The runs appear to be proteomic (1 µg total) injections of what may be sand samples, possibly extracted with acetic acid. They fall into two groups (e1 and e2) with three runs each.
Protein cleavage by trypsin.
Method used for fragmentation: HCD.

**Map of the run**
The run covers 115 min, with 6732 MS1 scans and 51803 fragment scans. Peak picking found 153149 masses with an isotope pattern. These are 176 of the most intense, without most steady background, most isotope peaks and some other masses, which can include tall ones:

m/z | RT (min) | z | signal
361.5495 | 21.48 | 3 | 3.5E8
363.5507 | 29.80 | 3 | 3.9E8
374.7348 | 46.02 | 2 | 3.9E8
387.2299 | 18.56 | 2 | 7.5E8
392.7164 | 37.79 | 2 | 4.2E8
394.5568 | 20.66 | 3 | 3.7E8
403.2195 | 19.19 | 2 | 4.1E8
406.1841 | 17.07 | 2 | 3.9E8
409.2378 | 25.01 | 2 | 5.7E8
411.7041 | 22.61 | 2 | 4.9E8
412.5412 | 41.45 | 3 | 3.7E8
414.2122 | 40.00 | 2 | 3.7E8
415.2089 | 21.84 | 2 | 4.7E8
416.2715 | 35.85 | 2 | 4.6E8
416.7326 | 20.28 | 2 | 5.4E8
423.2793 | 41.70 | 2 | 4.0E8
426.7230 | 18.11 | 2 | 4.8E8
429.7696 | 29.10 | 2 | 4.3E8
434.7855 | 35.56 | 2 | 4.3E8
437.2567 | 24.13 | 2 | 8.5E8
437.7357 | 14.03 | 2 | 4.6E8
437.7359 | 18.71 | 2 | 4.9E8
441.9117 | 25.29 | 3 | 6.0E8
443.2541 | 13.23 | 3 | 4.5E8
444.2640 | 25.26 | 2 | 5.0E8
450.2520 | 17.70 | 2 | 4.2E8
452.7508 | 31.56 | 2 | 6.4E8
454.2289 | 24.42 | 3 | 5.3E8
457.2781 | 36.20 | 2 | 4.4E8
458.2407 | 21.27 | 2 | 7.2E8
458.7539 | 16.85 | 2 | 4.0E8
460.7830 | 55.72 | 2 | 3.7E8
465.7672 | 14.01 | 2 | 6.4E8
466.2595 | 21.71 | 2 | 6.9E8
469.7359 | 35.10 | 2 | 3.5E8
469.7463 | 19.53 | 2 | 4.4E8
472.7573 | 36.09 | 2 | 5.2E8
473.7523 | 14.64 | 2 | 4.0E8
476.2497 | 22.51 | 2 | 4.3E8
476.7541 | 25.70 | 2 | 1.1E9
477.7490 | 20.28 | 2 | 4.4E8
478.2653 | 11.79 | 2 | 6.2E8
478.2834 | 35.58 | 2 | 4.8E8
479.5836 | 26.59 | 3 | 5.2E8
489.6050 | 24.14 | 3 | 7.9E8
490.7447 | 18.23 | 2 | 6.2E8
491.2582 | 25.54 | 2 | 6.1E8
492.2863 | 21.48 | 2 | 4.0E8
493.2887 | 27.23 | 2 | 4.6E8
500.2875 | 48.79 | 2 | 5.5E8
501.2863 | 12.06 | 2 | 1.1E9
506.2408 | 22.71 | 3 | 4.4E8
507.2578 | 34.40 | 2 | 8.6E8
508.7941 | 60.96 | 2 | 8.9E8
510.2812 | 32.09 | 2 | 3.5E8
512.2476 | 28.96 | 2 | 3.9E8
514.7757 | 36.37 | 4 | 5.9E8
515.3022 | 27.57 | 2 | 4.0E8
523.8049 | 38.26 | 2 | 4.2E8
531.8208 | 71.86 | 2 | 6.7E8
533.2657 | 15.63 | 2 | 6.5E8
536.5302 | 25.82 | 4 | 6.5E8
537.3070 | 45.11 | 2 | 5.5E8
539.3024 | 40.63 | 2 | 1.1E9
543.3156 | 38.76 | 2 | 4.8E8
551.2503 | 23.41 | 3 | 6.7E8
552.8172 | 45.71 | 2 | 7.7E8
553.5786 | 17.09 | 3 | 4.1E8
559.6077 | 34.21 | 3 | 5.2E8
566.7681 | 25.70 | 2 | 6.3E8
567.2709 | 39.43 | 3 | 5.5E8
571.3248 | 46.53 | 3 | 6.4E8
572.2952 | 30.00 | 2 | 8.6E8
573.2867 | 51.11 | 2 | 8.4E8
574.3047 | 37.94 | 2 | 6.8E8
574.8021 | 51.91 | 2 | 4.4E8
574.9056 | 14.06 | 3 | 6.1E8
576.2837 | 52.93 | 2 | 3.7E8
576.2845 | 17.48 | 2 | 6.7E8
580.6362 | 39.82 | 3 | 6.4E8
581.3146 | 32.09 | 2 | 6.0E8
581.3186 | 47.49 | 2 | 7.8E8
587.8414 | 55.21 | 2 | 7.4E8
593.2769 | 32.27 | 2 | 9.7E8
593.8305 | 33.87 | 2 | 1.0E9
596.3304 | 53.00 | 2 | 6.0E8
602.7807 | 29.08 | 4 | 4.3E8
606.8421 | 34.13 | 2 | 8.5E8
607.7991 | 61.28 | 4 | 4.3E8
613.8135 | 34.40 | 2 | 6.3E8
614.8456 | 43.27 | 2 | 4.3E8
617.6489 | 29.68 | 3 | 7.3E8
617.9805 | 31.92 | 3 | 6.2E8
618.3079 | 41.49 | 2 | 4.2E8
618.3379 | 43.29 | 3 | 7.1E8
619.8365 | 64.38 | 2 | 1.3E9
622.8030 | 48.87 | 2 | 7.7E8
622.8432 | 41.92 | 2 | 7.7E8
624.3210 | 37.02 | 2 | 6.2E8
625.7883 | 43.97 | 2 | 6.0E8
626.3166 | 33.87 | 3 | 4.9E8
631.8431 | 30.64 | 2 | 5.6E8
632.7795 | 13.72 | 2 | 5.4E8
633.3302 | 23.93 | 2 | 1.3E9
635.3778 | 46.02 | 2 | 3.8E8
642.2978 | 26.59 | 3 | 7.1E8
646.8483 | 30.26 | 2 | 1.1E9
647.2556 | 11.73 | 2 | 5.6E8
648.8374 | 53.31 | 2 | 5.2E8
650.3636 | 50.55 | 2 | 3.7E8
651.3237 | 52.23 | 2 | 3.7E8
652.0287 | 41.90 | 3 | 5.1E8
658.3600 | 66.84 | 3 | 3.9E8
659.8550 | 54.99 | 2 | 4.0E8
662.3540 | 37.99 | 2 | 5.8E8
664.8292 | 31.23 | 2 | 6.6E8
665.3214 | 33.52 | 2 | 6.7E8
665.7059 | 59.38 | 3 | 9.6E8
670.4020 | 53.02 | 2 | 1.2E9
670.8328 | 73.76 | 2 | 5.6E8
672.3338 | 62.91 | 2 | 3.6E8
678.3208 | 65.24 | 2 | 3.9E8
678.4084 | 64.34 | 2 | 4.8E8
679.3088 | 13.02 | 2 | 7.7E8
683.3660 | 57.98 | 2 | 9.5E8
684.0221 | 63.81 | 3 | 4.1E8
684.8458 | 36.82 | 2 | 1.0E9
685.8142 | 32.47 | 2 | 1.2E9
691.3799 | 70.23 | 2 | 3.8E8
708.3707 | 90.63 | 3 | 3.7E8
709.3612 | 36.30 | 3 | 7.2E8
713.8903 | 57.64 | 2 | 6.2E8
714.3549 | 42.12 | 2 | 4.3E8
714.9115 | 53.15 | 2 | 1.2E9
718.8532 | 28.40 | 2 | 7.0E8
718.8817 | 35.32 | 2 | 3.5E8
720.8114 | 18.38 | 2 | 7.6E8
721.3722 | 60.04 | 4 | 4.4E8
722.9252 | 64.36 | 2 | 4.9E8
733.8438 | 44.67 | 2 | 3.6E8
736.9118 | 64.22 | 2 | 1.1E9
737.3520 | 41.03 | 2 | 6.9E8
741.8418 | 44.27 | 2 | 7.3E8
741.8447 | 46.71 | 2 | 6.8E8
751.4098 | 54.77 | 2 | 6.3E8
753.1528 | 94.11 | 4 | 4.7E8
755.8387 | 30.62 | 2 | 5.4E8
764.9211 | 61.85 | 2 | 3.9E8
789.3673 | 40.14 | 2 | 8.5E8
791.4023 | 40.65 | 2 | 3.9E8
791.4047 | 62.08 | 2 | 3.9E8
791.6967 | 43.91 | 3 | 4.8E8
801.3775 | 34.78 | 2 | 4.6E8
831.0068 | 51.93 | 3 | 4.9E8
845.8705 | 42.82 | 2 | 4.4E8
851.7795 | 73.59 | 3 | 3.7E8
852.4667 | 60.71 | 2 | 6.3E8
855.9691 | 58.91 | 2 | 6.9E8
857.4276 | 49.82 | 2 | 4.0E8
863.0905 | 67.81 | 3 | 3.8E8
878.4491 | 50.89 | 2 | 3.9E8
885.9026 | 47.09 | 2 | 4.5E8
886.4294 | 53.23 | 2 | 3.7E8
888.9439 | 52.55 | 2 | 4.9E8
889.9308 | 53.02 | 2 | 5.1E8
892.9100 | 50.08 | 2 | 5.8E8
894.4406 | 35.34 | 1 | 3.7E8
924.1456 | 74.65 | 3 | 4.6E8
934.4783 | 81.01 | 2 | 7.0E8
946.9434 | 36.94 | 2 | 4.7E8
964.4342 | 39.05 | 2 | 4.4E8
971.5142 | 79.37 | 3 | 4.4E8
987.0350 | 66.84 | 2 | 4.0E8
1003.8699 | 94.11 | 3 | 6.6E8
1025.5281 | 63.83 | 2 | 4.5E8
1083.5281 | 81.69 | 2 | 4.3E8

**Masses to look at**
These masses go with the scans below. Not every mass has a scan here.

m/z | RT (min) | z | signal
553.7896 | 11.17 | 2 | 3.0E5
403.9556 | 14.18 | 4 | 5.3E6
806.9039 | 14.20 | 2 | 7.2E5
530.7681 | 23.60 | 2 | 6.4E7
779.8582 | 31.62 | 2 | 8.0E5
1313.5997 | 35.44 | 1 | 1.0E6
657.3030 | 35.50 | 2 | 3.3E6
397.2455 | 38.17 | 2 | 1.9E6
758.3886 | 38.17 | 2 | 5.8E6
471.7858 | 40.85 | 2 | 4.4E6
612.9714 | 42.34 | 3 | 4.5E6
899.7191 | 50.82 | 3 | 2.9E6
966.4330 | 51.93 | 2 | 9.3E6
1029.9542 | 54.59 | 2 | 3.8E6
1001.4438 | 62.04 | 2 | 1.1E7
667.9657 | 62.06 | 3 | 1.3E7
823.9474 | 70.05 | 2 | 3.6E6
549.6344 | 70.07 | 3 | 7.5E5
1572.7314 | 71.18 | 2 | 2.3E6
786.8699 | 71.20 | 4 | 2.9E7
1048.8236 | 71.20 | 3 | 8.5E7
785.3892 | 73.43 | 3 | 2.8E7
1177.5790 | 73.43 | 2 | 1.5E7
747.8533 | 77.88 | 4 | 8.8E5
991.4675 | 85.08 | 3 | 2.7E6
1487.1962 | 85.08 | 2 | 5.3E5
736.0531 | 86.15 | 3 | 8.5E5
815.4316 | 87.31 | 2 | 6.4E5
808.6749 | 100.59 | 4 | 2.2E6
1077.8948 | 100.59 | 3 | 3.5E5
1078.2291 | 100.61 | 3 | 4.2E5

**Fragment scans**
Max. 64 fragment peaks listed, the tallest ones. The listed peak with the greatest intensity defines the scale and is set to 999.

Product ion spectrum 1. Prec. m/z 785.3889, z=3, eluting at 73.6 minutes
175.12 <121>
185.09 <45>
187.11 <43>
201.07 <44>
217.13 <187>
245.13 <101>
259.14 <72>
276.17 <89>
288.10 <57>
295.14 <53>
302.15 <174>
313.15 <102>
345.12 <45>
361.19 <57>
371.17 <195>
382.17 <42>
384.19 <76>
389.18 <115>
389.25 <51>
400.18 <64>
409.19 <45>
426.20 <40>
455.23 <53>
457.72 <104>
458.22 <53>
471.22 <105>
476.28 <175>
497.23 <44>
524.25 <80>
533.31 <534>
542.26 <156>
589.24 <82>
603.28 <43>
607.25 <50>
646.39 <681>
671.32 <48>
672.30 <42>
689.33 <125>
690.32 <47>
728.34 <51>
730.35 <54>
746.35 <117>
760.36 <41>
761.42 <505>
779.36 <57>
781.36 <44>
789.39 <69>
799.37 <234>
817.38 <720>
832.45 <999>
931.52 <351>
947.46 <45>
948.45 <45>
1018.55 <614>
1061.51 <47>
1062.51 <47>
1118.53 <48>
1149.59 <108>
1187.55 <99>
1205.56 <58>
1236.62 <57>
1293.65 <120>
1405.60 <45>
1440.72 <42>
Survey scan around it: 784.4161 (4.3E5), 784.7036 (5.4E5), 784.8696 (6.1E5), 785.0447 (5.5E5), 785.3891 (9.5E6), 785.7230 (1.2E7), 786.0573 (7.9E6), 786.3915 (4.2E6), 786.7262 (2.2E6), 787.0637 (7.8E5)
Peptide call: SPSQAAFGAPFGSMSVADLGSLTR
Estimated confidence: 98%
Assignments: 175.12 (y1) | 185.09 (b2) | 187.11 (internal-SV) | 217.13 (internal-PF-CO) | 245.13 (internal-PF) | 259.14 (y2-NH3) | 276.17 (y2) | 295.14 (internal-PSQ-H2O) | 302.15 (internal-PFG) | 313.15 (internal-PSQ) | 382.17 (b4-H2O) | 384.19 (internal-PSQA) | 389.18 (internal-PFGS) | 389.25 (y3) | 400.18 (b4) | 455.23 (internal-PSQAA) | 471.22 (b5) | 476.28 (y4) | 524.25 (b6-H2O) | 533.31 (y5) | 542.26 (b6) | 607.25 (internal-PFGSMS) | 646.39 (y6) | 671.32 (b7-H2O) | 672.30 (b7-NH3) | 689.33 (b7) | 728.34 (b8-H2O) | 746.35 (b8) | 761.42 (y7) | 789.39 (a9) | 799.37 (b9-H2O) | 817.38 (b9) | 832.45 (y8) | 931.52 (y9) | 1018.55 (y10) | 1061.51 (b11) | 1062.51 (b11 13C) | 1118.53 (b12) | 1149.59 (y11) | 1187.55 (b13-H2O) | 1205.56 (b13) | 1236.62 (y12) | 1293.65 (y13) | 1440.72 (y14)

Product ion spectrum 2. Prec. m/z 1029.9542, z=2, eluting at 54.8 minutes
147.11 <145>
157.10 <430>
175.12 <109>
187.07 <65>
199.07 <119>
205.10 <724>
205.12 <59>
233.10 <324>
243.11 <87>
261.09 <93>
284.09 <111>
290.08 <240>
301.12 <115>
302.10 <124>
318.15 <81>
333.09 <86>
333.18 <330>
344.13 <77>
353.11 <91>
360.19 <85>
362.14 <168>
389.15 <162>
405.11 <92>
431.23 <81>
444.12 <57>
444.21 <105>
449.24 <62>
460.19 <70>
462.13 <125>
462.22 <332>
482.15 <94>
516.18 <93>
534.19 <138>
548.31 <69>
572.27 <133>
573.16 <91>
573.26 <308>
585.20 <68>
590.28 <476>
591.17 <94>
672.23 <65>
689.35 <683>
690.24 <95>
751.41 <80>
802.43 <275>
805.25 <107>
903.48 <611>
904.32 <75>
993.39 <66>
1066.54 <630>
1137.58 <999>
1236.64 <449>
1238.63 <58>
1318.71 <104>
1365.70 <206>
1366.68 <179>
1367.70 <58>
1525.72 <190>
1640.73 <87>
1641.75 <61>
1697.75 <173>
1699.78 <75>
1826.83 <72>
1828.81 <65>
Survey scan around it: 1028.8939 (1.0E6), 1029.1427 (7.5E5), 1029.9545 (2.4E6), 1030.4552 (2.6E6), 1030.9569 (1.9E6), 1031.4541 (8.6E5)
Peptide call: TMEGDC[Carbamidomethyl]EVAYTIVQEGEK
Estimated confidence: 99%
Assignments: 147.11 (y1) | 187.07 (internal-EG) | 205.10 (a2) | 233.10 (b2) | 261.09 (internal-ME) | 284.09 (internal-EGD-H2O) | 290.08 (internal-C[Carbamidomethyl]E) | 302.10 (internal-EGD) | 333.09 (internal-GDC[Carbamidomethyl]) | 333.18 (y3) | 344.13 (b3-H2O) | 362.14 (b3) | 405.11 (internal-DC[Carbamidomethyl]E) | 444.21 (y4-H2O) | 449.24 (internal-AYTI) | 460.19 (internal-C[Carbamidomethyl]EVA) | 462.13 (internal-EGDC[Carbamidomethyl]) | 462.22 (y4) | 516.18 (b5-H2O) | 534.19 (b5) | 572.27 (y5-H2O) | 573.26 (y5-NH3) | 590.28 (y5) | 689.35 (y6) | 802.43 (y7) | 805.25 (b7-H2O) | 903.48 (y8) | 904.32 (b8-H2O) | 1066.54 (y9) | 1137.58 (y10) | 1236.64 (y11) | 1365.70 (y12) | 1525.72 (y13) | 1640.73 (y14) | 1697.75 (y15) | 1826.83 (y16)

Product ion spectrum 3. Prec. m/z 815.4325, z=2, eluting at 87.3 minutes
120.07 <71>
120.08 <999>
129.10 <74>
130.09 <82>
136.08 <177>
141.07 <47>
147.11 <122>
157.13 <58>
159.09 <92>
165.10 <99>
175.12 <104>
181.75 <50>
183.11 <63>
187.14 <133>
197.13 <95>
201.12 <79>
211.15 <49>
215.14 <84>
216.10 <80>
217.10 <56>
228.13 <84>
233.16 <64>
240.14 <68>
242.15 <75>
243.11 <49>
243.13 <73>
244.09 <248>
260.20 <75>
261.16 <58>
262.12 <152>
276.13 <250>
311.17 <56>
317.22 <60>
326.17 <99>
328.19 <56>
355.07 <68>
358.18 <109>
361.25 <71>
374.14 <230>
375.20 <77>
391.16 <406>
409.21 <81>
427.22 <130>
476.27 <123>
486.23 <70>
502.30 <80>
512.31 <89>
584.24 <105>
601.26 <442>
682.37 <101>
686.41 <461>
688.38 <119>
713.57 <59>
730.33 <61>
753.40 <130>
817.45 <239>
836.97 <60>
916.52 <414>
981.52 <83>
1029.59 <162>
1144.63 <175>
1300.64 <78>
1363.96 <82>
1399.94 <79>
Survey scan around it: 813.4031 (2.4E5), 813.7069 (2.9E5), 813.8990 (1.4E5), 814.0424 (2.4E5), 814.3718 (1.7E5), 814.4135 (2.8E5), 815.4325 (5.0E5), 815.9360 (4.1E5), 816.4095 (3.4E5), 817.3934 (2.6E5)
Peptide call: [Gln->pyro-Glu]-QVFQDIVMPLDTLK
Estimated confidence: 99%
Assignments: 120.08 (immonium F) | 129.10 (y1-H2O) | 130.09 (y1-NH3) | 147.11 (y1) | 183.11 (a2) | 187.14 (internal-TL-CO) | 197.13 (internal-TL-H2O) | 211.15 (internal-PL) | 215.14 (internal-TL) | 216.10 (internal-QD-CO) | 244.09 (internal-QD) | 260.20 (y2) | 276.13 (internal-FQ) | 326.17 (internal-PLD) | 358.18 (b3) | 361.25 (y3) | 375.20 (internal-VFQ) | 391.16 (internal-FQD) | 427.22 (internal-PLDT) | 476.27 (y4) | 486.23 (b4) | 584.24 (b5-NH3) | 601.26 (b5) | 686.41 (y6) | 817.45 (y7) | 916.52 (y8) | 1029.59 (y9) | 1144.63 (y10)

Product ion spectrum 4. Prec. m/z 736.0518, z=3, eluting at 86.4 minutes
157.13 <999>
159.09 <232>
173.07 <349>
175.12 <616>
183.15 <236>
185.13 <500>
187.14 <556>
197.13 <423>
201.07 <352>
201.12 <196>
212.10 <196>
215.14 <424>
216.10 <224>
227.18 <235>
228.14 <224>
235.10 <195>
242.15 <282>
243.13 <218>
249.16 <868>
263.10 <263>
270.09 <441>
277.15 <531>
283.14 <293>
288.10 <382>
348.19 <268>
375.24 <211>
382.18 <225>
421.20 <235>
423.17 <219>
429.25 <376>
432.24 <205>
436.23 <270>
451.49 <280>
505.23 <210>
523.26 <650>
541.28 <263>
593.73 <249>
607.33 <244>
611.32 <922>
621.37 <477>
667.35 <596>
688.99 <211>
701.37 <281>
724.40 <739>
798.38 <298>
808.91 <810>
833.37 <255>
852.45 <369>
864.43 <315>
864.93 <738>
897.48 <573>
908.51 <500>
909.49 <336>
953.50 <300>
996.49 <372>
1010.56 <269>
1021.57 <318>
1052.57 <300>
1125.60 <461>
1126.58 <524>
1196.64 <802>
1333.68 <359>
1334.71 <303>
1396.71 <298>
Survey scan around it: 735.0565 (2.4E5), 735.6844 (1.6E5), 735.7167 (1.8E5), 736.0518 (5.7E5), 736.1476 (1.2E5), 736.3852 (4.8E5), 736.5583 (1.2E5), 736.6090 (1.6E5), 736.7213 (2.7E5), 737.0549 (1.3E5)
Peptide call: AIYLEPWHADIFEFVSLR
Estimated confidence: 99%
Assignments: 157.13 (a2) | 159.09 (immonium W) | 175.12 (y1) | 185.13 (b2) | 348.19 (b3) | 375.24 (y3) | 421.20 (internal-PWH) | 505.23 (internal-DIFE) | 541.28 (b9²⁺) | 621.37 (y5) | 667.35 (y11²⁺) | 808.91 (y13²⁺) | 864.43 (y14-H2O²⁺) | 864.93 (y14-NH3²⁺) | 897.48 (y7) | 1010.56 (y8) | 1125.60 (y9) | 1196.64 (y10) | 1333.68 (y11)

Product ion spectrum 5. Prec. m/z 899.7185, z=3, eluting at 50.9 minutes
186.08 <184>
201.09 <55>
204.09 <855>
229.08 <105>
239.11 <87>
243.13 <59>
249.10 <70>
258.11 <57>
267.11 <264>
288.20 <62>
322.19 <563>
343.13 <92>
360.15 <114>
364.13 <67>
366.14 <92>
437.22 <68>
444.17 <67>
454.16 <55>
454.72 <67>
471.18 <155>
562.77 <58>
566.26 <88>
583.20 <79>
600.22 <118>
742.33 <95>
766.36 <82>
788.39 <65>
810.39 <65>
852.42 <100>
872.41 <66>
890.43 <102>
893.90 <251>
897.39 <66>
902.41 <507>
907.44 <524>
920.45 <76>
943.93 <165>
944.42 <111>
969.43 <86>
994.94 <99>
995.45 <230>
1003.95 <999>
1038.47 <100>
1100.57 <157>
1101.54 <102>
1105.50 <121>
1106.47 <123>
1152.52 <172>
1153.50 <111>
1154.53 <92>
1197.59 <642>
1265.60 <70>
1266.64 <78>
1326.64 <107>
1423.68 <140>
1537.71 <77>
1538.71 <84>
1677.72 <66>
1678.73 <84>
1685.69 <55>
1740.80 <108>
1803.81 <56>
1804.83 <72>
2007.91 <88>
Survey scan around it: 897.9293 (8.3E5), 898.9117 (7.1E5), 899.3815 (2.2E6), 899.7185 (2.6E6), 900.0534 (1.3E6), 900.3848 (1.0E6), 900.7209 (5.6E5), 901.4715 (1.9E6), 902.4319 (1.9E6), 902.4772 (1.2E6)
Peptide call: HEN[Glycan:HexNAc2Hex3]GTINMPMIEDFR at M+1
Estimated confidence: 90%
Assignments: 186.08 (ox HexNAc-H2O) | 204.09 (ox HexNAc) | 239.11 (a2) | 243.13 (internal-IE) | 249.10 (b2-H2O) | 267.11 (b2) | 322.19 (y2) | 364.13 (b3-NH3) | 366.14 (ox HexHexNAc) | 437.22 (y3) | 566.26 (y4) | 766.36 (b7) | 810.39 (y6) | 897.39 (b8) | 902.41 (Y0²⁺) | 907.44 (y7) | 1003.95 (Y1²⁺) | 1038.47 (y8) | 1105.50 (Y2²⁺) | 1152.52 (y9) | 1265.60 (y10) | 1423.68 (y12) | 1537.71 (y13) | 1538.71 (y13 13C) | 1803.81 (Y0) | 1804.83 (Y0 13C)

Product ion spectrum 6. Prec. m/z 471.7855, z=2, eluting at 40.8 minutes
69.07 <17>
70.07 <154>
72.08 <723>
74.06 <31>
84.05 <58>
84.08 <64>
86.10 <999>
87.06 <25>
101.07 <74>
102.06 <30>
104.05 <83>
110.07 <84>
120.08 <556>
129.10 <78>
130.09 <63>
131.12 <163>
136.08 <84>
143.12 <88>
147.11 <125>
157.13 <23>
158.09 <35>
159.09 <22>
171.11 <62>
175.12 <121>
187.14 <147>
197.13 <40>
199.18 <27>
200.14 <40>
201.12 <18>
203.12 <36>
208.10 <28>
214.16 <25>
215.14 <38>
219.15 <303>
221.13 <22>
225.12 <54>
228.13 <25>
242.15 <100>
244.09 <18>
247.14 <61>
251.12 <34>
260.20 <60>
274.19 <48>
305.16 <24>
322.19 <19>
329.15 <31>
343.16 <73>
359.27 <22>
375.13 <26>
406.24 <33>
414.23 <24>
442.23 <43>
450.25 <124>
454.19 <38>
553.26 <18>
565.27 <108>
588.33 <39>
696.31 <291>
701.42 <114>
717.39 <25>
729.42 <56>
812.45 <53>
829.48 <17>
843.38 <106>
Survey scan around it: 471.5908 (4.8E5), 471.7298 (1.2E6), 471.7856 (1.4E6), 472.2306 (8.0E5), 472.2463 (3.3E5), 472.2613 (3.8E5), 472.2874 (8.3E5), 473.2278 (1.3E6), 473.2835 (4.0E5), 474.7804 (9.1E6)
Peptide call: LQLNDVIK
Estimated confidence: 85%
Assignments: 72.08 (immonium V) | 84.05 (immonium Q-NH3) | 84.08 (immonium K-NH3) | 86.10 (immonium L/I) | 87.06 (immonium N) | 101.07 (immonium Q) | 129.10 (y1-H2O) | 130.09 (y1-NH3) | 147.11 (y1) | 214.16 (a2) | 225.12 (b2-NH3) | 242.15 (b2) | 260.20 (y2) | 329.15 (internal-NDV) | 343.16 (internal-LND) | 359.27 (y3) | 406.24 (y7-H2O²⁺) | 442.23 (internal-LNDV) | 588.33 (y5) | 701.42 (y6) | 812.45 (y7-NH3) | 829.48 (y7)

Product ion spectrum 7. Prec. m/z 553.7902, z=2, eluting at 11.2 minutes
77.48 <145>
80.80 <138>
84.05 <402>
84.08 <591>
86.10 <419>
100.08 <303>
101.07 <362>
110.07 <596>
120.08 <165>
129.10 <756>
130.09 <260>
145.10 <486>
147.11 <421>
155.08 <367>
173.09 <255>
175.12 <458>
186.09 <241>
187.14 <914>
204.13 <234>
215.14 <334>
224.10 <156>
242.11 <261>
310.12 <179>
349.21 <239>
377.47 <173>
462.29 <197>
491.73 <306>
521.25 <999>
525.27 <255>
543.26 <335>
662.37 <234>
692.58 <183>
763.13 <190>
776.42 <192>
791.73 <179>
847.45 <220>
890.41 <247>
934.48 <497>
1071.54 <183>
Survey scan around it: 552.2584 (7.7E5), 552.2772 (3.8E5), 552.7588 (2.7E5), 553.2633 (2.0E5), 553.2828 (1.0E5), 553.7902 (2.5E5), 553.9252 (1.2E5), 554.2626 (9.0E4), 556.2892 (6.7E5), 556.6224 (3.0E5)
Peptide call: ATSANAELTTK
Estimated confidence: 99%
Assignments: 84.05 (immonium E-H2O) | 84.08 (immonium K-NH3) | 86.10 (immonium L/I) | 129.10 (y1-H2O) | 130.09 (y1-NH3) | 145.10 (a2) | 147.11 (y1) | 155.08 (b2-H2O) | 173.09 (b2) | 242.11 (b3-H2O) | 349.21 (y3) | 462.29 (y4) | 662.37 (y6) | 776.42 (y7) | 847.45 (y8) | 934.48 (y9)

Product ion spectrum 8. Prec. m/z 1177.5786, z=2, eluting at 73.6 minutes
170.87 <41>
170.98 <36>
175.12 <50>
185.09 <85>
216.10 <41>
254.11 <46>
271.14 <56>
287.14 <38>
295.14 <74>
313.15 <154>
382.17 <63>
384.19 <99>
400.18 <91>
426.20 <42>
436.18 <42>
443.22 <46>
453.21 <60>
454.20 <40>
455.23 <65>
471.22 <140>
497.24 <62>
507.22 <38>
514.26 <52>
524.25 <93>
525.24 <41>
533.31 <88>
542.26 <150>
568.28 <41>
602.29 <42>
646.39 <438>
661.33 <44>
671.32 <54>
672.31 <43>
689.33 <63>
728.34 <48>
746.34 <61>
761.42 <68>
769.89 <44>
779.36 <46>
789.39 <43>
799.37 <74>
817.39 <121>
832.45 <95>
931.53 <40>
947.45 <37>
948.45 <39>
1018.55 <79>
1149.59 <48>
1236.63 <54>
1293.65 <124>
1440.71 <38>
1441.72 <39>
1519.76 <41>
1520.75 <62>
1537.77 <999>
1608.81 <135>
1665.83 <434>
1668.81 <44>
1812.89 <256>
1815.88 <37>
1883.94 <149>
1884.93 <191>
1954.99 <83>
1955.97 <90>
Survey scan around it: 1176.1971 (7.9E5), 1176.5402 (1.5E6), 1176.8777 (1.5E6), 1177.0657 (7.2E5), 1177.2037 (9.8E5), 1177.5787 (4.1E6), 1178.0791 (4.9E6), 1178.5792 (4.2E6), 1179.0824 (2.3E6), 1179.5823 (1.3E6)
The same neutral mass as scan 1, at another charge and at about the same time. The peaks in common include scan 1's y7, y8, y9, y10, y11, y12, y13 and y14.
Peptide call: SPSQAAFGAPFGSMSVADLGSLTR
Estimated confidence: 99%
Assignments: 175.12 (y1) | 185.09 (b2) | 216.10 (internal-SQ) | 254.11 (b3-H2O) | 271.14 (internal-QAA) | 287.14 (internal-SQA) | 295.14 (internal-PSQ-H2O) | 313.15 (internal-PSQ) | 382.17 (b4-H2O) | 384.19 (internal-PSQA) | 400.18 (b4) | 443.22 (a5) | 453.21 (b5-H2O) | 454.20 (b5-NH3) | 455.23 (internal-PSQAA) | 471.22 (b5) | 514.26 (a6) | 524.25 (b6-H2O) | 533.31 (y5) | 542.26 (b6) | 602.29 (internal-PSQAAF) | 646.39 (y6) | 661.33 (a7) | 671.32 (b7-H2O) | 689.33 (b7) | 728.34 (b8-H2O) | 746.34 (b8) | 761.42 (y7) | 789.39 (a9) | 799.37 (b9-H2O) | 817.39 (b9) | 832.45 (y8) | 931.53 (y9) | 1018.55 (y10) | 1149.59 (y11) | 1236.63 (y12) | 1293.65 (y13) | 1440.71 (y14) | 1441.72 (y14 13C) | 1519.76 (y15-H2O) | 1520.75 (y15-NH3) | 1537.77 (y15) | 1608.81 (y16) | 1665.83 (y17) | 1812.89 (y18) | 1883.94 (y19) | 1884.93 (y19 13C) | 1954.99 (y20)

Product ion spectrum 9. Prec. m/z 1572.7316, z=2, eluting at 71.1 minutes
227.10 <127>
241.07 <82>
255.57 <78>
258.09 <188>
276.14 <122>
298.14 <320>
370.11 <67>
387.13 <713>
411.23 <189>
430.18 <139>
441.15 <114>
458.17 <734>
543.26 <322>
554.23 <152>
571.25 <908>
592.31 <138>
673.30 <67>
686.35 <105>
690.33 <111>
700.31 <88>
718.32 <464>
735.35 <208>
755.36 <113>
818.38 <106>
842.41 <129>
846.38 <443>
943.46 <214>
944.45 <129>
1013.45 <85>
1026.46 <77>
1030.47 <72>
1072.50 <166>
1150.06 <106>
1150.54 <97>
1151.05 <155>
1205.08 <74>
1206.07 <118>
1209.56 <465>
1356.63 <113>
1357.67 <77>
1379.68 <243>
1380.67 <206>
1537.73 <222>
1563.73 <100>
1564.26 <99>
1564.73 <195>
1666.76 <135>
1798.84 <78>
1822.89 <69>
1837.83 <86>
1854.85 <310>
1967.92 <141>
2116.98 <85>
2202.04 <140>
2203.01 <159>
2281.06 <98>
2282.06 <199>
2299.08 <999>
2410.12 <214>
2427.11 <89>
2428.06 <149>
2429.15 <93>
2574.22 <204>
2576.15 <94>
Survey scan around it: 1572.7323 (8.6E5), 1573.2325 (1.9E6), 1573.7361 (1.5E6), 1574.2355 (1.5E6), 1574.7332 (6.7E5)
Peptide call: C[Carbamidomethyl]PEALFQPSFLGMESAGIHETSYNSIMK
Estimated confidence: 99%
Assignments: 227.10 (internal-PE) | 258.09 (b2) | 276.14 (internal-FQ) | 298.14 (internal-PEA) | 387.13 (b3) | 411.23 (internal-PEAL) | 430.18 (a4) | 458.17 (b4) | 543.26 (a5) | 571.25 (b5) | 592.31 (y5) | 686.35 (internal-PEALFQ) | 690.33 (a6) | 700.31 (b6-H2O) | 718.32 (b6) | 755.36 (y6) | 842.41 (y7) | 846.38 (b7) | 943.46 (y8) | 1013.45 (b9-NH3) | 1030.47 (b9) | 1072.50 (y9) | 1150.06 (y21²⁺) | 1205.08 (y22-H2O²⁺) | 1209.56 (y10) | 1379.68 (y12) | 1537.73 (y14) | 1563.73 (precursor-H2O²⁺) | 1666.76 (y15) | 1837.83 (y17-NH3) | 1854.85 (y17) | 1967.92 (y18) | 2202.04 (b20) | 2281.06 (y21-H2O) | 2282.06 (y21-NH3) | 2299.08 (y21) | 2410.12 (y22-NH3) | 2427.11 (y22) | 2574.22 (y23)

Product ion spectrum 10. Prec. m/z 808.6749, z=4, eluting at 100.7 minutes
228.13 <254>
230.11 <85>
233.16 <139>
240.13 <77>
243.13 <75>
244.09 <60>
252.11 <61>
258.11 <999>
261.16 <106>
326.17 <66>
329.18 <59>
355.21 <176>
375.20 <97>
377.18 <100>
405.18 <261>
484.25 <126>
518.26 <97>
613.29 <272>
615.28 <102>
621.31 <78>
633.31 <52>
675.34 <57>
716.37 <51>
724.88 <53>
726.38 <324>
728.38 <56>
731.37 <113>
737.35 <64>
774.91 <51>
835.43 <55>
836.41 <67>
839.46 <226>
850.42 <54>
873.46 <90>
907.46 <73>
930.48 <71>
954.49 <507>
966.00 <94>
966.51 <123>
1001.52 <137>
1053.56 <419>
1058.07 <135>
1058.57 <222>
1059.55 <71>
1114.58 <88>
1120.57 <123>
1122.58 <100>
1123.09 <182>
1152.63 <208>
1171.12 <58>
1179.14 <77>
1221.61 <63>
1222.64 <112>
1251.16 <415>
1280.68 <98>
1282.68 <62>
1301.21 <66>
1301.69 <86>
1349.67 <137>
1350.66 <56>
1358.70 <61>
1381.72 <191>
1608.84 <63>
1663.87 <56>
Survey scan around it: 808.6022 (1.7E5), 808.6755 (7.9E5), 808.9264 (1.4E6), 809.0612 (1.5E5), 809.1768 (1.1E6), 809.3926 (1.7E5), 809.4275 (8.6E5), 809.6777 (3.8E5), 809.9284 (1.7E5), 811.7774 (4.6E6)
Peptide call: DAAFLNVGSLELAANHNITQVVDILEEHAK
Estimated confidence: 99%
Assignments: 228.13 (internal-LN) | 230.11 (a3) | 233.16 (internal-FL-CO) | 243.13 (internal-LE) | 252.11 (internal-NH) | 258.11 (b3) | 261.16 (internal-FL) | 329.18 (internal-NIT) | 355.21 (y3) | 375.20 (internal-FLN) | 377.18 (a4) | 405.18 (b4) | 484.25 (y4) | 518.26 (b5) | 613.29 (y5) | 615.28 (b6-NH3) | 726.38 (y6) | 731.37 (b7) | 839.46 (y7) | 873.46 (y15²⁺) | 930.48 (y16²⁺) | 954.49 (y8) | 966.00 (y17²⁺) | 966.51 (y17²⁺ 13C) | 1001.52 (y18²⁺) | 1053.56 (y9) | 1058.07 (y19²⁺) | 1058.57 (y19²⁺ 13C) | 1122.58 (y20²⁺) | 1123.09 (y20²⁺ 13C) | 1152.63 (y10) | 1179.14 (y21²⁺) | 1222.64 (y22²⁺) | 1251.16 (y23²⁺) | 1280.68 (y11) | 1301.21 (b25-H2O²⁺) | 1301.69 (b13) | 1381.72 (y12) | 1608.84 (y14)

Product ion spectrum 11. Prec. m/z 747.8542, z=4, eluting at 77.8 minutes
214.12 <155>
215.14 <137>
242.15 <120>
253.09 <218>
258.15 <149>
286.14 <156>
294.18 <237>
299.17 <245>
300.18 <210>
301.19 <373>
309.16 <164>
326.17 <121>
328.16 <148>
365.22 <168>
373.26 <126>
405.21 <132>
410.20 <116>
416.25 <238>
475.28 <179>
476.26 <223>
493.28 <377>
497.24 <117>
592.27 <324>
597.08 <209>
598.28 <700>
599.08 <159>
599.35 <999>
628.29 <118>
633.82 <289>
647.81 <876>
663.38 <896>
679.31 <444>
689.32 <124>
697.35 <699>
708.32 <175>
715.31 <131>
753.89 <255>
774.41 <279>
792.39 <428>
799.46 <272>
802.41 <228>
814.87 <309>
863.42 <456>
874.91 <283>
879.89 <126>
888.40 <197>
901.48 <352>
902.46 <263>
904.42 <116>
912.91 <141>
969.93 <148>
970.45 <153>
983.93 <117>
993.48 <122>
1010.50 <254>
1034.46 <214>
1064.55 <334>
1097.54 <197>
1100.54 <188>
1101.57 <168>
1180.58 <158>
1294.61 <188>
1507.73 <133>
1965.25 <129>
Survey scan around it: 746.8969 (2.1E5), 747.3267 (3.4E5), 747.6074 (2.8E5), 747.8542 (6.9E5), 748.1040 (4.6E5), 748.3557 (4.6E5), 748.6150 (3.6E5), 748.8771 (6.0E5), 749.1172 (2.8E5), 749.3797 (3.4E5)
Peptide call: none found

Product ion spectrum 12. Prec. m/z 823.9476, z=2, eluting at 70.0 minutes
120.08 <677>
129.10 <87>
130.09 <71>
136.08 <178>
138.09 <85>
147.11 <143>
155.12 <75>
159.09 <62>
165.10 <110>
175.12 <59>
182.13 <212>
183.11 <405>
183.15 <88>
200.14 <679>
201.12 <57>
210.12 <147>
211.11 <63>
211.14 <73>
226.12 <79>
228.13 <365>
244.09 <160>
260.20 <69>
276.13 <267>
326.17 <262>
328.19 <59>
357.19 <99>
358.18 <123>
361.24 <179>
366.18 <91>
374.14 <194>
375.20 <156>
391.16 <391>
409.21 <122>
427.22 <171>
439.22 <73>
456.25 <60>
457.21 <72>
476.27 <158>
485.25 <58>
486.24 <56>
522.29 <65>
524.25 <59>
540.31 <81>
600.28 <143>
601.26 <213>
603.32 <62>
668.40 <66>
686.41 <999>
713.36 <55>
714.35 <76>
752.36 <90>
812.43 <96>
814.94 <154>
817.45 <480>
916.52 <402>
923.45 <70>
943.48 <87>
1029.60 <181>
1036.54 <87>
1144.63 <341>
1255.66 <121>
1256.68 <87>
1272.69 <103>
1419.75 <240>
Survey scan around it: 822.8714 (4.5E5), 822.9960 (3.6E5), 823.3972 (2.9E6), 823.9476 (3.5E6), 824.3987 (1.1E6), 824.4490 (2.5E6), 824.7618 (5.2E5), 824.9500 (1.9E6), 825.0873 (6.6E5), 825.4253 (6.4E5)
Compared with scan 3, this peptide measures about 17.03 Da heavier. Shared peaks include that scan's y2, y3, y4, y6, y7, y8, y9 and y10. Shifted by that mass: that scan's b3 to 375.20.
Peptide call: QVFQDIVMPLDTLK
Estimated confidence: 99%
Assignments: 120.08 (immonium F) | 129.10 (y1-H2O) | 130.09 (y1-NH3) | 147.11 (y1) | 183.15 (internal-PL-CO) | 200.14 (a2) | 210.12 (b2-H2O) | 211.11 (b2-NH3) | 211.14 (internal-PL) | 228.13 (b2) | 244.09 (internal-QD) | 260.20 (y2) | 276.13 (internal-FQ) | 326.17 (internal-PLD) | 328.19 (internal-DIV) | 357.19 (b3-H2O) | 358.18 (b3-NH3) | 361.24 (y3) | 375.20 (b3) | 391.16 (internal-FQD) | 427.22 (internal-PLDT) | 456.25 (internal-QDIV) | 457.21 (internal-MPLD) | 476.27 (y4) | 485.25 (b4-H2O) | 600.28 (b5-H2O) | 601.26 (b5-NH3) | 668.40 (y6-H2O) | 686.41 (y6) | 713.36 (b6-H2O) | 714.35 (b6-NH3) | 812.43 (b7-H2O) | 814.94 (precursor-H2O²⁺) | 817.45 (y7) | 916.52 (y8) | 943.48 (b8-H2O) | 1029.60 (y9) | 1144.63 (y10) | 1255.66 (y11-NH3) | 1272.69 (y11) | 1419.75 (y12)

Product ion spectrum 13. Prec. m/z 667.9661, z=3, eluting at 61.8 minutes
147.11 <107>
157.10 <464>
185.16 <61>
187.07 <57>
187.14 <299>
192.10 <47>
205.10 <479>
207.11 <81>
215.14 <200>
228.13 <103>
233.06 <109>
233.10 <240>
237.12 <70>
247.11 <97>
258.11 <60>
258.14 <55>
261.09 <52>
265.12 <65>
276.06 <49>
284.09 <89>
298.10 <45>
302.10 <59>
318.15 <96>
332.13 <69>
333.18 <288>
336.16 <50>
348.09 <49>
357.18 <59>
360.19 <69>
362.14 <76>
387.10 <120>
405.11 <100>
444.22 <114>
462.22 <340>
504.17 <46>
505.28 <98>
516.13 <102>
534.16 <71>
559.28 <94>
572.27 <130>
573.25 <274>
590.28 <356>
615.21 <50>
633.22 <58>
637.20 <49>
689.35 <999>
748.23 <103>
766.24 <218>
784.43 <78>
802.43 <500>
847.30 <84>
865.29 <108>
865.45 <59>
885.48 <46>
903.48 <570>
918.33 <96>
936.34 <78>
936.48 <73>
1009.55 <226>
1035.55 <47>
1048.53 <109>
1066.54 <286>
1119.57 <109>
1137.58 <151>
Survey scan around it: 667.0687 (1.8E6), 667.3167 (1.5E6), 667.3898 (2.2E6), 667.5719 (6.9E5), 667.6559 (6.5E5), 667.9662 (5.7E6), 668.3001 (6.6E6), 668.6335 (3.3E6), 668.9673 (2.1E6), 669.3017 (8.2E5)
Against scan 2, the neutral mass is about 57.02 Da lighter. Shared peaks include that scan's y3, y4, y5, y6, y7, y8, y9 and y10.
Peptide call: TMEGDCEVAYTIVQEGEK
Estimated confidence: 99%
Assignments: 147.11 (y1) | 187.07 (internal-EG) | 187.14 (internal-TI-CO) | 205.10 (a2) | 215.14 (internal-TI) | 228.13 (internal-VQ) | 233.06 (internal-CE) | 233.10 (b2) | 237.12 (internal-YT-CO) | 247.11 (internal-YT-H2O) | 258.11 (internal-QE) | 258.14 (y2-H2O) | 261.09 (internal-ME) | 265.12 (internal-YT) | 276.06 (internal-GDC) | 284.09 (internal-EGD-H2O) | 302.10 (internal-EGD) | 318.15 (internal-AYT-H2O) | 332.13 (internal-CEV) | 333.18 (y3) | 336.16 (internal-AYT) | 348.09 (internal-DCE) | 357.18 (internal-VQE) | 362.14 (b3) | 405.11 (internal-EGDC) | 462.22 (y4) | 572.27 (y5-H2O) | 573.25 (y5-NH3) | 590.28 (y5) | 637.20 (b6) | 689.35 (y6) | 748.23 (b7-H2O) | 766.24 (b7) | 802.43 (y7) | 847.30 (b8-H2O) | 885.48 (y8-H2O) | 903.48 (y8) | 918.33 (b9-H2O) | 936.34 (b9) | 1048.53 (y9-H2O) | 1066.54 (y9) | 1119.57 (y10-H2O) | 1137.58 (y10)

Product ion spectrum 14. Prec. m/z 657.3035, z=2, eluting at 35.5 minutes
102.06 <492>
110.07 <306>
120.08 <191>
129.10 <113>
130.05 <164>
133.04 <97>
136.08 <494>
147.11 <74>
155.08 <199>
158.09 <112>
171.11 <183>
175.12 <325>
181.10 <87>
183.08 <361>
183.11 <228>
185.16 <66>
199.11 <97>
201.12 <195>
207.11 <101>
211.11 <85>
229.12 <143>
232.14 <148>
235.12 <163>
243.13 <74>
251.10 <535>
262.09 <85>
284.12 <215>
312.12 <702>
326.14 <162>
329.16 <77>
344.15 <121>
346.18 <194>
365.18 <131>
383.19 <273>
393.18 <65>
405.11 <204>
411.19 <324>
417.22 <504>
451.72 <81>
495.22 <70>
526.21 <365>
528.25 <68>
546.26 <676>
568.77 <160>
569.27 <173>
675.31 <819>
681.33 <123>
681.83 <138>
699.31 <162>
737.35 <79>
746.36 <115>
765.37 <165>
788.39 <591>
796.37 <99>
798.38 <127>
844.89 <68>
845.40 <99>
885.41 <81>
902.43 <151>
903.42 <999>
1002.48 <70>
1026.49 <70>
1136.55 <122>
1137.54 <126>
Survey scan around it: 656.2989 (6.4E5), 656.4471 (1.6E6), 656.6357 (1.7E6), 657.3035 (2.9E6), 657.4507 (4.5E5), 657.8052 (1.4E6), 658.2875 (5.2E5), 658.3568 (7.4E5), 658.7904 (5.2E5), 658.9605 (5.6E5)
Peptide call: [Gln->pyro-Glu]-QAEVDLEEANGR
Estimated confidence: 99%
Assignments: 102.06 (immonium E) | 155.08 (a2) | 158.09 (y1-NH3) | 175.12 (y1) | 183.08 (b2) | 201.12 (internal-EV-CO) | 211.11 (internal-EV-H2O) | 229.12 (internal-EV) | 232.14 (y2) | 243.13 (internal-LE) | 284.12 (a3) | 312.12 (b3) | 326.14 (internal-EVD-H2O) | 329.16 (y3-NH3) | 344.15 (internal-EVD) | 346.18 (y3) | 383.19 (a4) | 393.18 (b4-H2O) | 411.19 (b4) | 417.22 (y4) | 526.21 (b5) | 528.25 (y5-H2O) | 546.26 (y5) | 675.31 (y6) | 788.39 (y7) | 885.41 (y8-H2O) | 903.42 (y8)

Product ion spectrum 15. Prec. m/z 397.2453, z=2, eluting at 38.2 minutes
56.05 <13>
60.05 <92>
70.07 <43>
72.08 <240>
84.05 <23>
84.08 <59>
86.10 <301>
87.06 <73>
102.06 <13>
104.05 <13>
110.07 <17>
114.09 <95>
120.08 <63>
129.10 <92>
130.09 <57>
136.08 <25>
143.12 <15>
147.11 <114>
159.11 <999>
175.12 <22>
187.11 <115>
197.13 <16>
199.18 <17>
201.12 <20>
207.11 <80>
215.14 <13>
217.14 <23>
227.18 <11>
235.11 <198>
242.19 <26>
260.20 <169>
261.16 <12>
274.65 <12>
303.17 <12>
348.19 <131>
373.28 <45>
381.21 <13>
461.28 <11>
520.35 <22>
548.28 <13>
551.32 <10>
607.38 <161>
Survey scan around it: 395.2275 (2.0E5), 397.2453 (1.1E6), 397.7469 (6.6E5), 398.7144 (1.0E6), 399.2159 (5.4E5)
Peptide call: SVSFILK
Estimated confidence: 50%
Could also be: SVSFLLK, probability 50%
Assignments (best match): 60.05 (a1) | 72.08 (immonium V) | 84.08 (immonium K-NH3) | 86.10 (immonium L/I) | 120.08 (immonium F) | 129.10 (y1-H2O) | 130.09 (y1-NH3) | 147.11 (y1) | 159.11 (a2) | 187.11 (b2) | 199.18 (internal-IL-CO) | 207.11 (internal-SF-CO) | 227.18 (internal-IL) | 235.11 (internal-SF) | 242.19 (y2-H2O) | 260.20 (y2) | 261.16 (internal-FI) | 348.19 (internal-SFI) | 373.28 (y3) | 461.28 (internal-SFIL) | 520.35 (y4) | 607.38 (y5)

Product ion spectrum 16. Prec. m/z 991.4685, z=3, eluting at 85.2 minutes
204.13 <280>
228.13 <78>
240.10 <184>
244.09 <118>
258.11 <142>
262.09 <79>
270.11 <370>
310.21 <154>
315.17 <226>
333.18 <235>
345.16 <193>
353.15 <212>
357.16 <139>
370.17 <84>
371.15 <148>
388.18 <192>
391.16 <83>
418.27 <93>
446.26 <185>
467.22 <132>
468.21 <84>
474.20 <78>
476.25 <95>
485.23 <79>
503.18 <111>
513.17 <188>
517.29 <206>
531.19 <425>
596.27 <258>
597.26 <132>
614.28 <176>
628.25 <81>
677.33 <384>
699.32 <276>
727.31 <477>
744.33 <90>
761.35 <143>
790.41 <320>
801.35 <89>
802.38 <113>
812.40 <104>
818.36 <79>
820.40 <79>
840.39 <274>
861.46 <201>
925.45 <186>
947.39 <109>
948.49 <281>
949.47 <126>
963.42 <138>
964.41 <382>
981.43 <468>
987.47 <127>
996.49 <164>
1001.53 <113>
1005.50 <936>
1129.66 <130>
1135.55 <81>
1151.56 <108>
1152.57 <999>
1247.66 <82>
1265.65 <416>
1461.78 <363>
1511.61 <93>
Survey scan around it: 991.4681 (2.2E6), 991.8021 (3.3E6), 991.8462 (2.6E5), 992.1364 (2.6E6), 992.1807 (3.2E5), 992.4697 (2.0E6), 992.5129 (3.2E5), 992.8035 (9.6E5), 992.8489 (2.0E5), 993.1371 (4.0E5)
Peptide call: EQLNEFGYPGDTC[Carbamidomethyl]PVIFGSALC[Carbamidomethyl]ALEGK
Estimated confidence: 99%
Assignments: 204.13 (y2) | 228.13 (internal-LN) | 240.10 (b2-H2O) | 244.09 (internal-NE) | 258.11 (b2) | 262.09 (internal-TC[Carbamidomethyl]) | 270.11 (internal-PGD) | 310.21 (internal-PVI) | 315.17 (y3-H2O) | 333.18 (y3) | 345.16 (internal-ALC[Carbamidomethyl]) | 357.16 (internal-C[Carbamidomethyl]PV) | 371.15 (internal-PGDT) | 391.16 (internal-NEF) | 446.26 (y4) | 467.22 (b4-H2O) | 468.21 (b4-NH3) | 474.20 (internal-C[Carbamidomethyl]ALE) | 485.23 (b4) | 517.29 (y5) | 531.19 (internal-PGDTC[Carbamidomethyl]) | 596.27 (b5-H2O) | 597.26 (b5-NH3) | 614.28 (b5) | 677.33 (y6) | 744.33 (b6-NH3) | 761.35 (b6) | 790.41 (y7) | 801.35 (b7-NH3) | 818.36 (b7) | 861.46 (y8) | 948.49 (y9) | 963.42 (b8-H2O) | 964.41 (b8-NH3) | 981.43 (b8) | 996.49 (y19²⁺) | 1005.50 (y10) | 1135.55 (y11-NH3) | 1152.57 (y11) | 1247.66 (y12-H2O) | 1265.65 (y12) | 1461.78 (y14) | 1511.61 (b13)

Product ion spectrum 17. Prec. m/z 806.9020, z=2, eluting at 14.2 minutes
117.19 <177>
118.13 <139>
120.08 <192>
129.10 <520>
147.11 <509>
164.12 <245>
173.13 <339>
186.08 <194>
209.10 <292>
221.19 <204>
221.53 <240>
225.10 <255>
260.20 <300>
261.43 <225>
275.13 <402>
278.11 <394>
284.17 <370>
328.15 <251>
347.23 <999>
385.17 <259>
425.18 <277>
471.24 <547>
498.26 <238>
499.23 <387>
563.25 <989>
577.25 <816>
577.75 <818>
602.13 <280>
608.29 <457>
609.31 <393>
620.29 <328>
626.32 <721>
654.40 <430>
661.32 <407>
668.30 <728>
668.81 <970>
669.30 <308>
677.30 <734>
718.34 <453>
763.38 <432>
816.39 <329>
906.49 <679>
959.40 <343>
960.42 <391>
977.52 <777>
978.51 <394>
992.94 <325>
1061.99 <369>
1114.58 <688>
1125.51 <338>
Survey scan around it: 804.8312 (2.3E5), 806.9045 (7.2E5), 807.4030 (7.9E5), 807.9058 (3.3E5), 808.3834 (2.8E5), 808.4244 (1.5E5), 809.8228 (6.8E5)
Peptide call: VFDHHAHDGHISLK
Estimated confidence: 99%
Assignments: 120.08 (immonium F) | 129.10 (y1-H2O) | 147.11 (y1) | 260.20 (y2) | 347.23 (y3) | 471.24 (a4) | 499.23 (b4) | 577.25 (b10²⁺) | 577.75 (b10²⁺ 13C) | 626.32 (y11²⁺) | 654.40 (y6) | 668.30 (b12-H2O²⁺) | 668.81 (b12-H2O²⁺ 13C) | 677.30 (b12²⁺) | 906.49 (y8) | 959.40 (b8) | 977.52 (y9) | 1114.58 (y10)

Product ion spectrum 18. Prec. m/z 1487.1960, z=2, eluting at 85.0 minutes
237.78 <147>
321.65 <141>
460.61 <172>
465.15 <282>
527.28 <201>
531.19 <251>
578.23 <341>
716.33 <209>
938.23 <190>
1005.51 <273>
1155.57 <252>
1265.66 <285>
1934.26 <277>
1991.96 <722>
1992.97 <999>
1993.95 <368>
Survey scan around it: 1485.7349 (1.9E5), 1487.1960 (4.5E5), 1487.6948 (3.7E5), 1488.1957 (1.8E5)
Peptide call: EQLNEFGYPGDTC[Carbamidomethyl]PVIFGSALC[Carbamidomethyl]ALEGK at M+1
Estimated confidence: 55%
Assignments: 531.19 (internal-PGDTC[Carbamidomethyl]) | 1005.51 (y10) | 1265.66 (y12) | 1991.96 (y19) | 1992.97 (y19 13C)

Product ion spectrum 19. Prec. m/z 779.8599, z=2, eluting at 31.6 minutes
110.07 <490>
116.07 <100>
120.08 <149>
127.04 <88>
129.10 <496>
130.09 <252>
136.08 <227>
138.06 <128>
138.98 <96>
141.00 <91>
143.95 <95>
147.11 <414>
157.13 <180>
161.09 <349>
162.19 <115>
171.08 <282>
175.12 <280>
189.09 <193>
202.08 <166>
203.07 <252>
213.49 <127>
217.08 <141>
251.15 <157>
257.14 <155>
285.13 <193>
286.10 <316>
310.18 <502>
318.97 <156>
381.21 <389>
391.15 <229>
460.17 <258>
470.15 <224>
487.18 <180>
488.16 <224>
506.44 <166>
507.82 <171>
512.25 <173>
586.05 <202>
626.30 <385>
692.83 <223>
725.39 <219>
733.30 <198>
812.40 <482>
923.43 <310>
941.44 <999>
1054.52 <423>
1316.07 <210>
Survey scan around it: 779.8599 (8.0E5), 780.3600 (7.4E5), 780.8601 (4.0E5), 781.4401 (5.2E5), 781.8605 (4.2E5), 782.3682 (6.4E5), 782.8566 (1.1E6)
Peptide call: TSDSNIESVNMAYK
Estimated confidence: 99%
Assignments: 129.10 (y1-H2O) | 130.09 (y1-NH3) | 136.08 (immonium Y) | 147.11 (y1) | 161.09 (a2) | 171.08 (b2-H2O) | 189.09 (b2) | 202.08 (internal-SN) | 203.07 (internal-SD) | 286.10 (b3-H2O) | 310.18 (y2) | 381.21 (y3) | 391.15 (b4) | 487.18 (b5-H2O) | 488.16 (b5-NH3) | 512.25 (y4) | 626.30 (y5) | 812.40 (y7) | 923.43 (y8-H2O) | 941.44 (y8) | 1054.52 (y9)

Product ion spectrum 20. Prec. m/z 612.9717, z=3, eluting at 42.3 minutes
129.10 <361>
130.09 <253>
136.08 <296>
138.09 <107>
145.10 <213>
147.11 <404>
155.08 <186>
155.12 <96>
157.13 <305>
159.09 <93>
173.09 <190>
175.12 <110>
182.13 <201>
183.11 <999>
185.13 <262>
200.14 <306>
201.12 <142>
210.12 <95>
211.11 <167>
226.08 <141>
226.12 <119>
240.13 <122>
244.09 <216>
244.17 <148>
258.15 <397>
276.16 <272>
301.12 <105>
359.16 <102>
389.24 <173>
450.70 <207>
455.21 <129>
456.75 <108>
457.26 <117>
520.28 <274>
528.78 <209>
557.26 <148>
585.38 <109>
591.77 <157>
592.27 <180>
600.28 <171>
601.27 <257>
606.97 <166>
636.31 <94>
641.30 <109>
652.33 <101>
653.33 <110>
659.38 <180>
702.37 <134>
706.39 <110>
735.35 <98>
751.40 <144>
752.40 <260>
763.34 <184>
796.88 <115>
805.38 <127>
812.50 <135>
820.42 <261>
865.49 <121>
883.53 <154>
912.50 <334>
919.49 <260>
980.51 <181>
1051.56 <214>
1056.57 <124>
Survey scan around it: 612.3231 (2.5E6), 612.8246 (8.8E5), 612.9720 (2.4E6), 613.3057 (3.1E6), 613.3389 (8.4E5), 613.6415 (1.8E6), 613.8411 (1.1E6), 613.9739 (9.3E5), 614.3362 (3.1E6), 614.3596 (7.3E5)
Peptide call: QVENFYHVNSVMIEK
Estimated confidence: 99%
Assignments: 129.10 (y1-H2O) | 130.09 (y1-NH3) | 136.08 (immonium Y) | 147.11 (y1) | 200.14 (a2) | 210.12 (b2-H2O) | 211.11 (b2-NH3) | 226.08 (internal-EN-H2O) | 244.09 (internal-EN) | 258.15 (y2-H2O) | 276.16 (y2) | 389.24 (y3) | 450.70 (b7-H2O²⁺) | 520.28 (y4) | 528.78 (y9²⁺) | 557.26 (b9-H2O²⁺) | 600.28 (b5-H2O) | 606.97 (precursor-H2O³⁺) | 706.39 (y6) | 763.34 (b6-H2O) | 796.88 (y13-NH3²⁺) | 805.38 (y13²⁺) | 820.42 (y7) | 919.49 (y8)

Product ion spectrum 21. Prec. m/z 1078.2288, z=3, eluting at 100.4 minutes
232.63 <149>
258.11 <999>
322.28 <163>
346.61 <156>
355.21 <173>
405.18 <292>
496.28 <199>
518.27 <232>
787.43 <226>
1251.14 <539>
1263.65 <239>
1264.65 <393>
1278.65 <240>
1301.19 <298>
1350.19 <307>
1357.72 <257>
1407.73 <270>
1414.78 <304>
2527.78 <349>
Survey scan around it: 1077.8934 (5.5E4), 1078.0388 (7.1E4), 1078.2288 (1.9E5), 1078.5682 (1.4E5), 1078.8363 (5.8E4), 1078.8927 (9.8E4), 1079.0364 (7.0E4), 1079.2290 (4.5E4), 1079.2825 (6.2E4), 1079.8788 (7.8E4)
Peptide call: DAAFLNVGSLELAANHNITQVVDILEEHAK at M+1
Estimated confidence: 60%
Assignments: 258.11 (b3) | 355.21 (y3) | 405.18 (b4) | 518.27 (b5) | 1251.14 (y23²⁺) | 1263.65 (y11-NH3) | 1264.65 (y11-NH3 13C) | 1301.19 (b25-H2O²⁺) | 1357.72 (y25²⁺)

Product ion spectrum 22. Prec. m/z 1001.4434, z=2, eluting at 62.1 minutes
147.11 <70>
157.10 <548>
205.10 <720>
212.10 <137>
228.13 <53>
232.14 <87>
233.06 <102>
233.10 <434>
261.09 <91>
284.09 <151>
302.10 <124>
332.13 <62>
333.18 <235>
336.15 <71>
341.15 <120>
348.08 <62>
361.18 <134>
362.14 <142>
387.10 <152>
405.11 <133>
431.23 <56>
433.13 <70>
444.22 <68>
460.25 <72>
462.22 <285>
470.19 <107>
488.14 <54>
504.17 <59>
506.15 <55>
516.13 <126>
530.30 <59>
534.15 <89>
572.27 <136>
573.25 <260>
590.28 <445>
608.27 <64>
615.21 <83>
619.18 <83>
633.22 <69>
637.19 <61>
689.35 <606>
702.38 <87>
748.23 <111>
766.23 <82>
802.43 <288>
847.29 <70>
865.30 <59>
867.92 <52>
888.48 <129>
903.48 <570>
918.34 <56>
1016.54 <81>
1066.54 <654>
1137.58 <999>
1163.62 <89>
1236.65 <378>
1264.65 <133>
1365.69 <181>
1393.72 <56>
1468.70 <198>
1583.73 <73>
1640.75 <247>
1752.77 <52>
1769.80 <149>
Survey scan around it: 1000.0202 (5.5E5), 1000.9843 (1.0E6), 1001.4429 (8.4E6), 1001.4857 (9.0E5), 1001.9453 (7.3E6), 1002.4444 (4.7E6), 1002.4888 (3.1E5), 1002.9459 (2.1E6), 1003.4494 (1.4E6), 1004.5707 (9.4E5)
The same neutral mass as scan 13, in a different charge state and at about the same time. Recurring here: that scan's y3, y4, y5, y6, y7, y8, y9 and y10.
Peptide call: TMEGDCEVAYTIVQEGEK
Estimated confidence: 99%
Assignments: 147.11 (y1) | 205.10 (a2) | 228.13 (internal-VQ) | 233.06 (internal-CE) | 233.10 (b2) | 261.09 (internal-ME) | 284.09 (internal-EGD-H2O) | 302.10 (internal-EGD) | 332.13 (internal-CEV) | 333.18 (y3) | 336.15 (internal-AYT) | 348.08 (internal-DCE) | 362.14 (b3) | 405.11 (internal-EGDC) | 462.22 (y4) | 572.27 (y5-H2O) | 573.25 (y5-NH3) | 590.28 (y5) | 619.18 (b6-H2O) | 637.19 (b6) | 689.35 (y6) | 748.23 (b7-H2O) | 766.23 (b7) | 802.43 (y7) | 847.29 (b8-H2O) | 865.30 (b8) | 903.48 (y8) | 918.34 (b9-H2O) | 1066.54 (y9) | 1137.58 (y10) | 1236.65 (y11) | 1365.69 (y12) | 1468.70 (y13) | 1583.73 (y14) | 1640.75 (y15) | 1752.77 (y16-NH3) | 1769.80 (y16)

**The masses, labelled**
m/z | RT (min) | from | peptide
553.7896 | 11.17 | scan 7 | ATSANAELTTK
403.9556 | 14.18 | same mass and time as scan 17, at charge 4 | VFDHHAHDGHISLK
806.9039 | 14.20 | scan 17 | VFDHHAHDGHISLK
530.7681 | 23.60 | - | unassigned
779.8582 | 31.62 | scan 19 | TSDSNIESVNMAYK
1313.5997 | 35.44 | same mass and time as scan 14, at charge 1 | [Gln->pyro-Glu]-QAEVDLEEANGR
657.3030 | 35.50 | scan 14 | [Gln->pyro-Glu]-QAEVDLEEANGR
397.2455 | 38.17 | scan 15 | SVSFILK (I or L uncertain)
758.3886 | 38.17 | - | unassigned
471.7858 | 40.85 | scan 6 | LQLNDVIK
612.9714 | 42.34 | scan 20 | QVENFYHVNSVMIEK
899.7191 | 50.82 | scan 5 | HEN[Glycan:HexNAc2Hex3]GTINMPMIEDFR at M+1
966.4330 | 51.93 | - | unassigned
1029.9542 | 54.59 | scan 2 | TMEGDC[Carbamidomethyl]EVAYTIVQEGEK
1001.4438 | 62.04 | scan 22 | TMEGDCEVAYTIVQEGEK
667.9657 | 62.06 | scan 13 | TMEGDCEVAYTIVQEGEK
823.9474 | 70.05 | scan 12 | QVFQDIVMPLDTLK
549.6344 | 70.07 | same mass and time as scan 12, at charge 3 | QVFQDIVMPLDTLK
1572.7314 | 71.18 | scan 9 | C[Carbamidomethyl]PEALFQPSFLGMESAGIHETSYNSIMK
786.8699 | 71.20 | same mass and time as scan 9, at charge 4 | C[Carbamidomethyl]PEALFQPSFLGMESAGIHETSYNSIMK
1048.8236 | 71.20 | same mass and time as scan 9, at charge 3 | C[Carbamidomethyl]PEALFQPSFLGMESAGIHETSYNSIMK
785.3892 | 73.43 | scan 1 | SPSQAAFGAPFGSMSVADLGSLTR
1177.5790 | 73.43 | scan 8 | SPSQAAFGAPFGSMSVADLGSLTR
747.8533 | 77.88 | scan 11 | unassigned
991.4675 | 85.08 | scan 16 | EQLNEFGYPGDTC[Carbamidomethyl]PVIFGSALC[Carbamidomethyl]ALEGK
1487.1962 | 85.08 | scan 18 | EQLNEFGYPGDTC[Carbamidomethyl]PVIFGSALC[Carbamidomethyl]ALEGK at M+1 (uncertain)
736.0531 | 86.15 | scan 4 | AIYLEPWHADIFEFVSLR
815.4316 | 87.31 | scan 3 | [Gln->pyro-Glu]-QVFQDIVMPLDTLK
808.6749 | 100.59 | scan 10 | DAAFLNVGSLELAANHNITQVVDILEEHAK
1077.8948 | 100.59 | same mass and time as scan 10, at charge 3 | DAAFLNVGSLELAANHNITQVVDILEEHAK
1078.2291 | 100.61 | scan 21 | DAAFLNVGSLELAANHNITQVVDILEEHAK at M+1 (uncertain)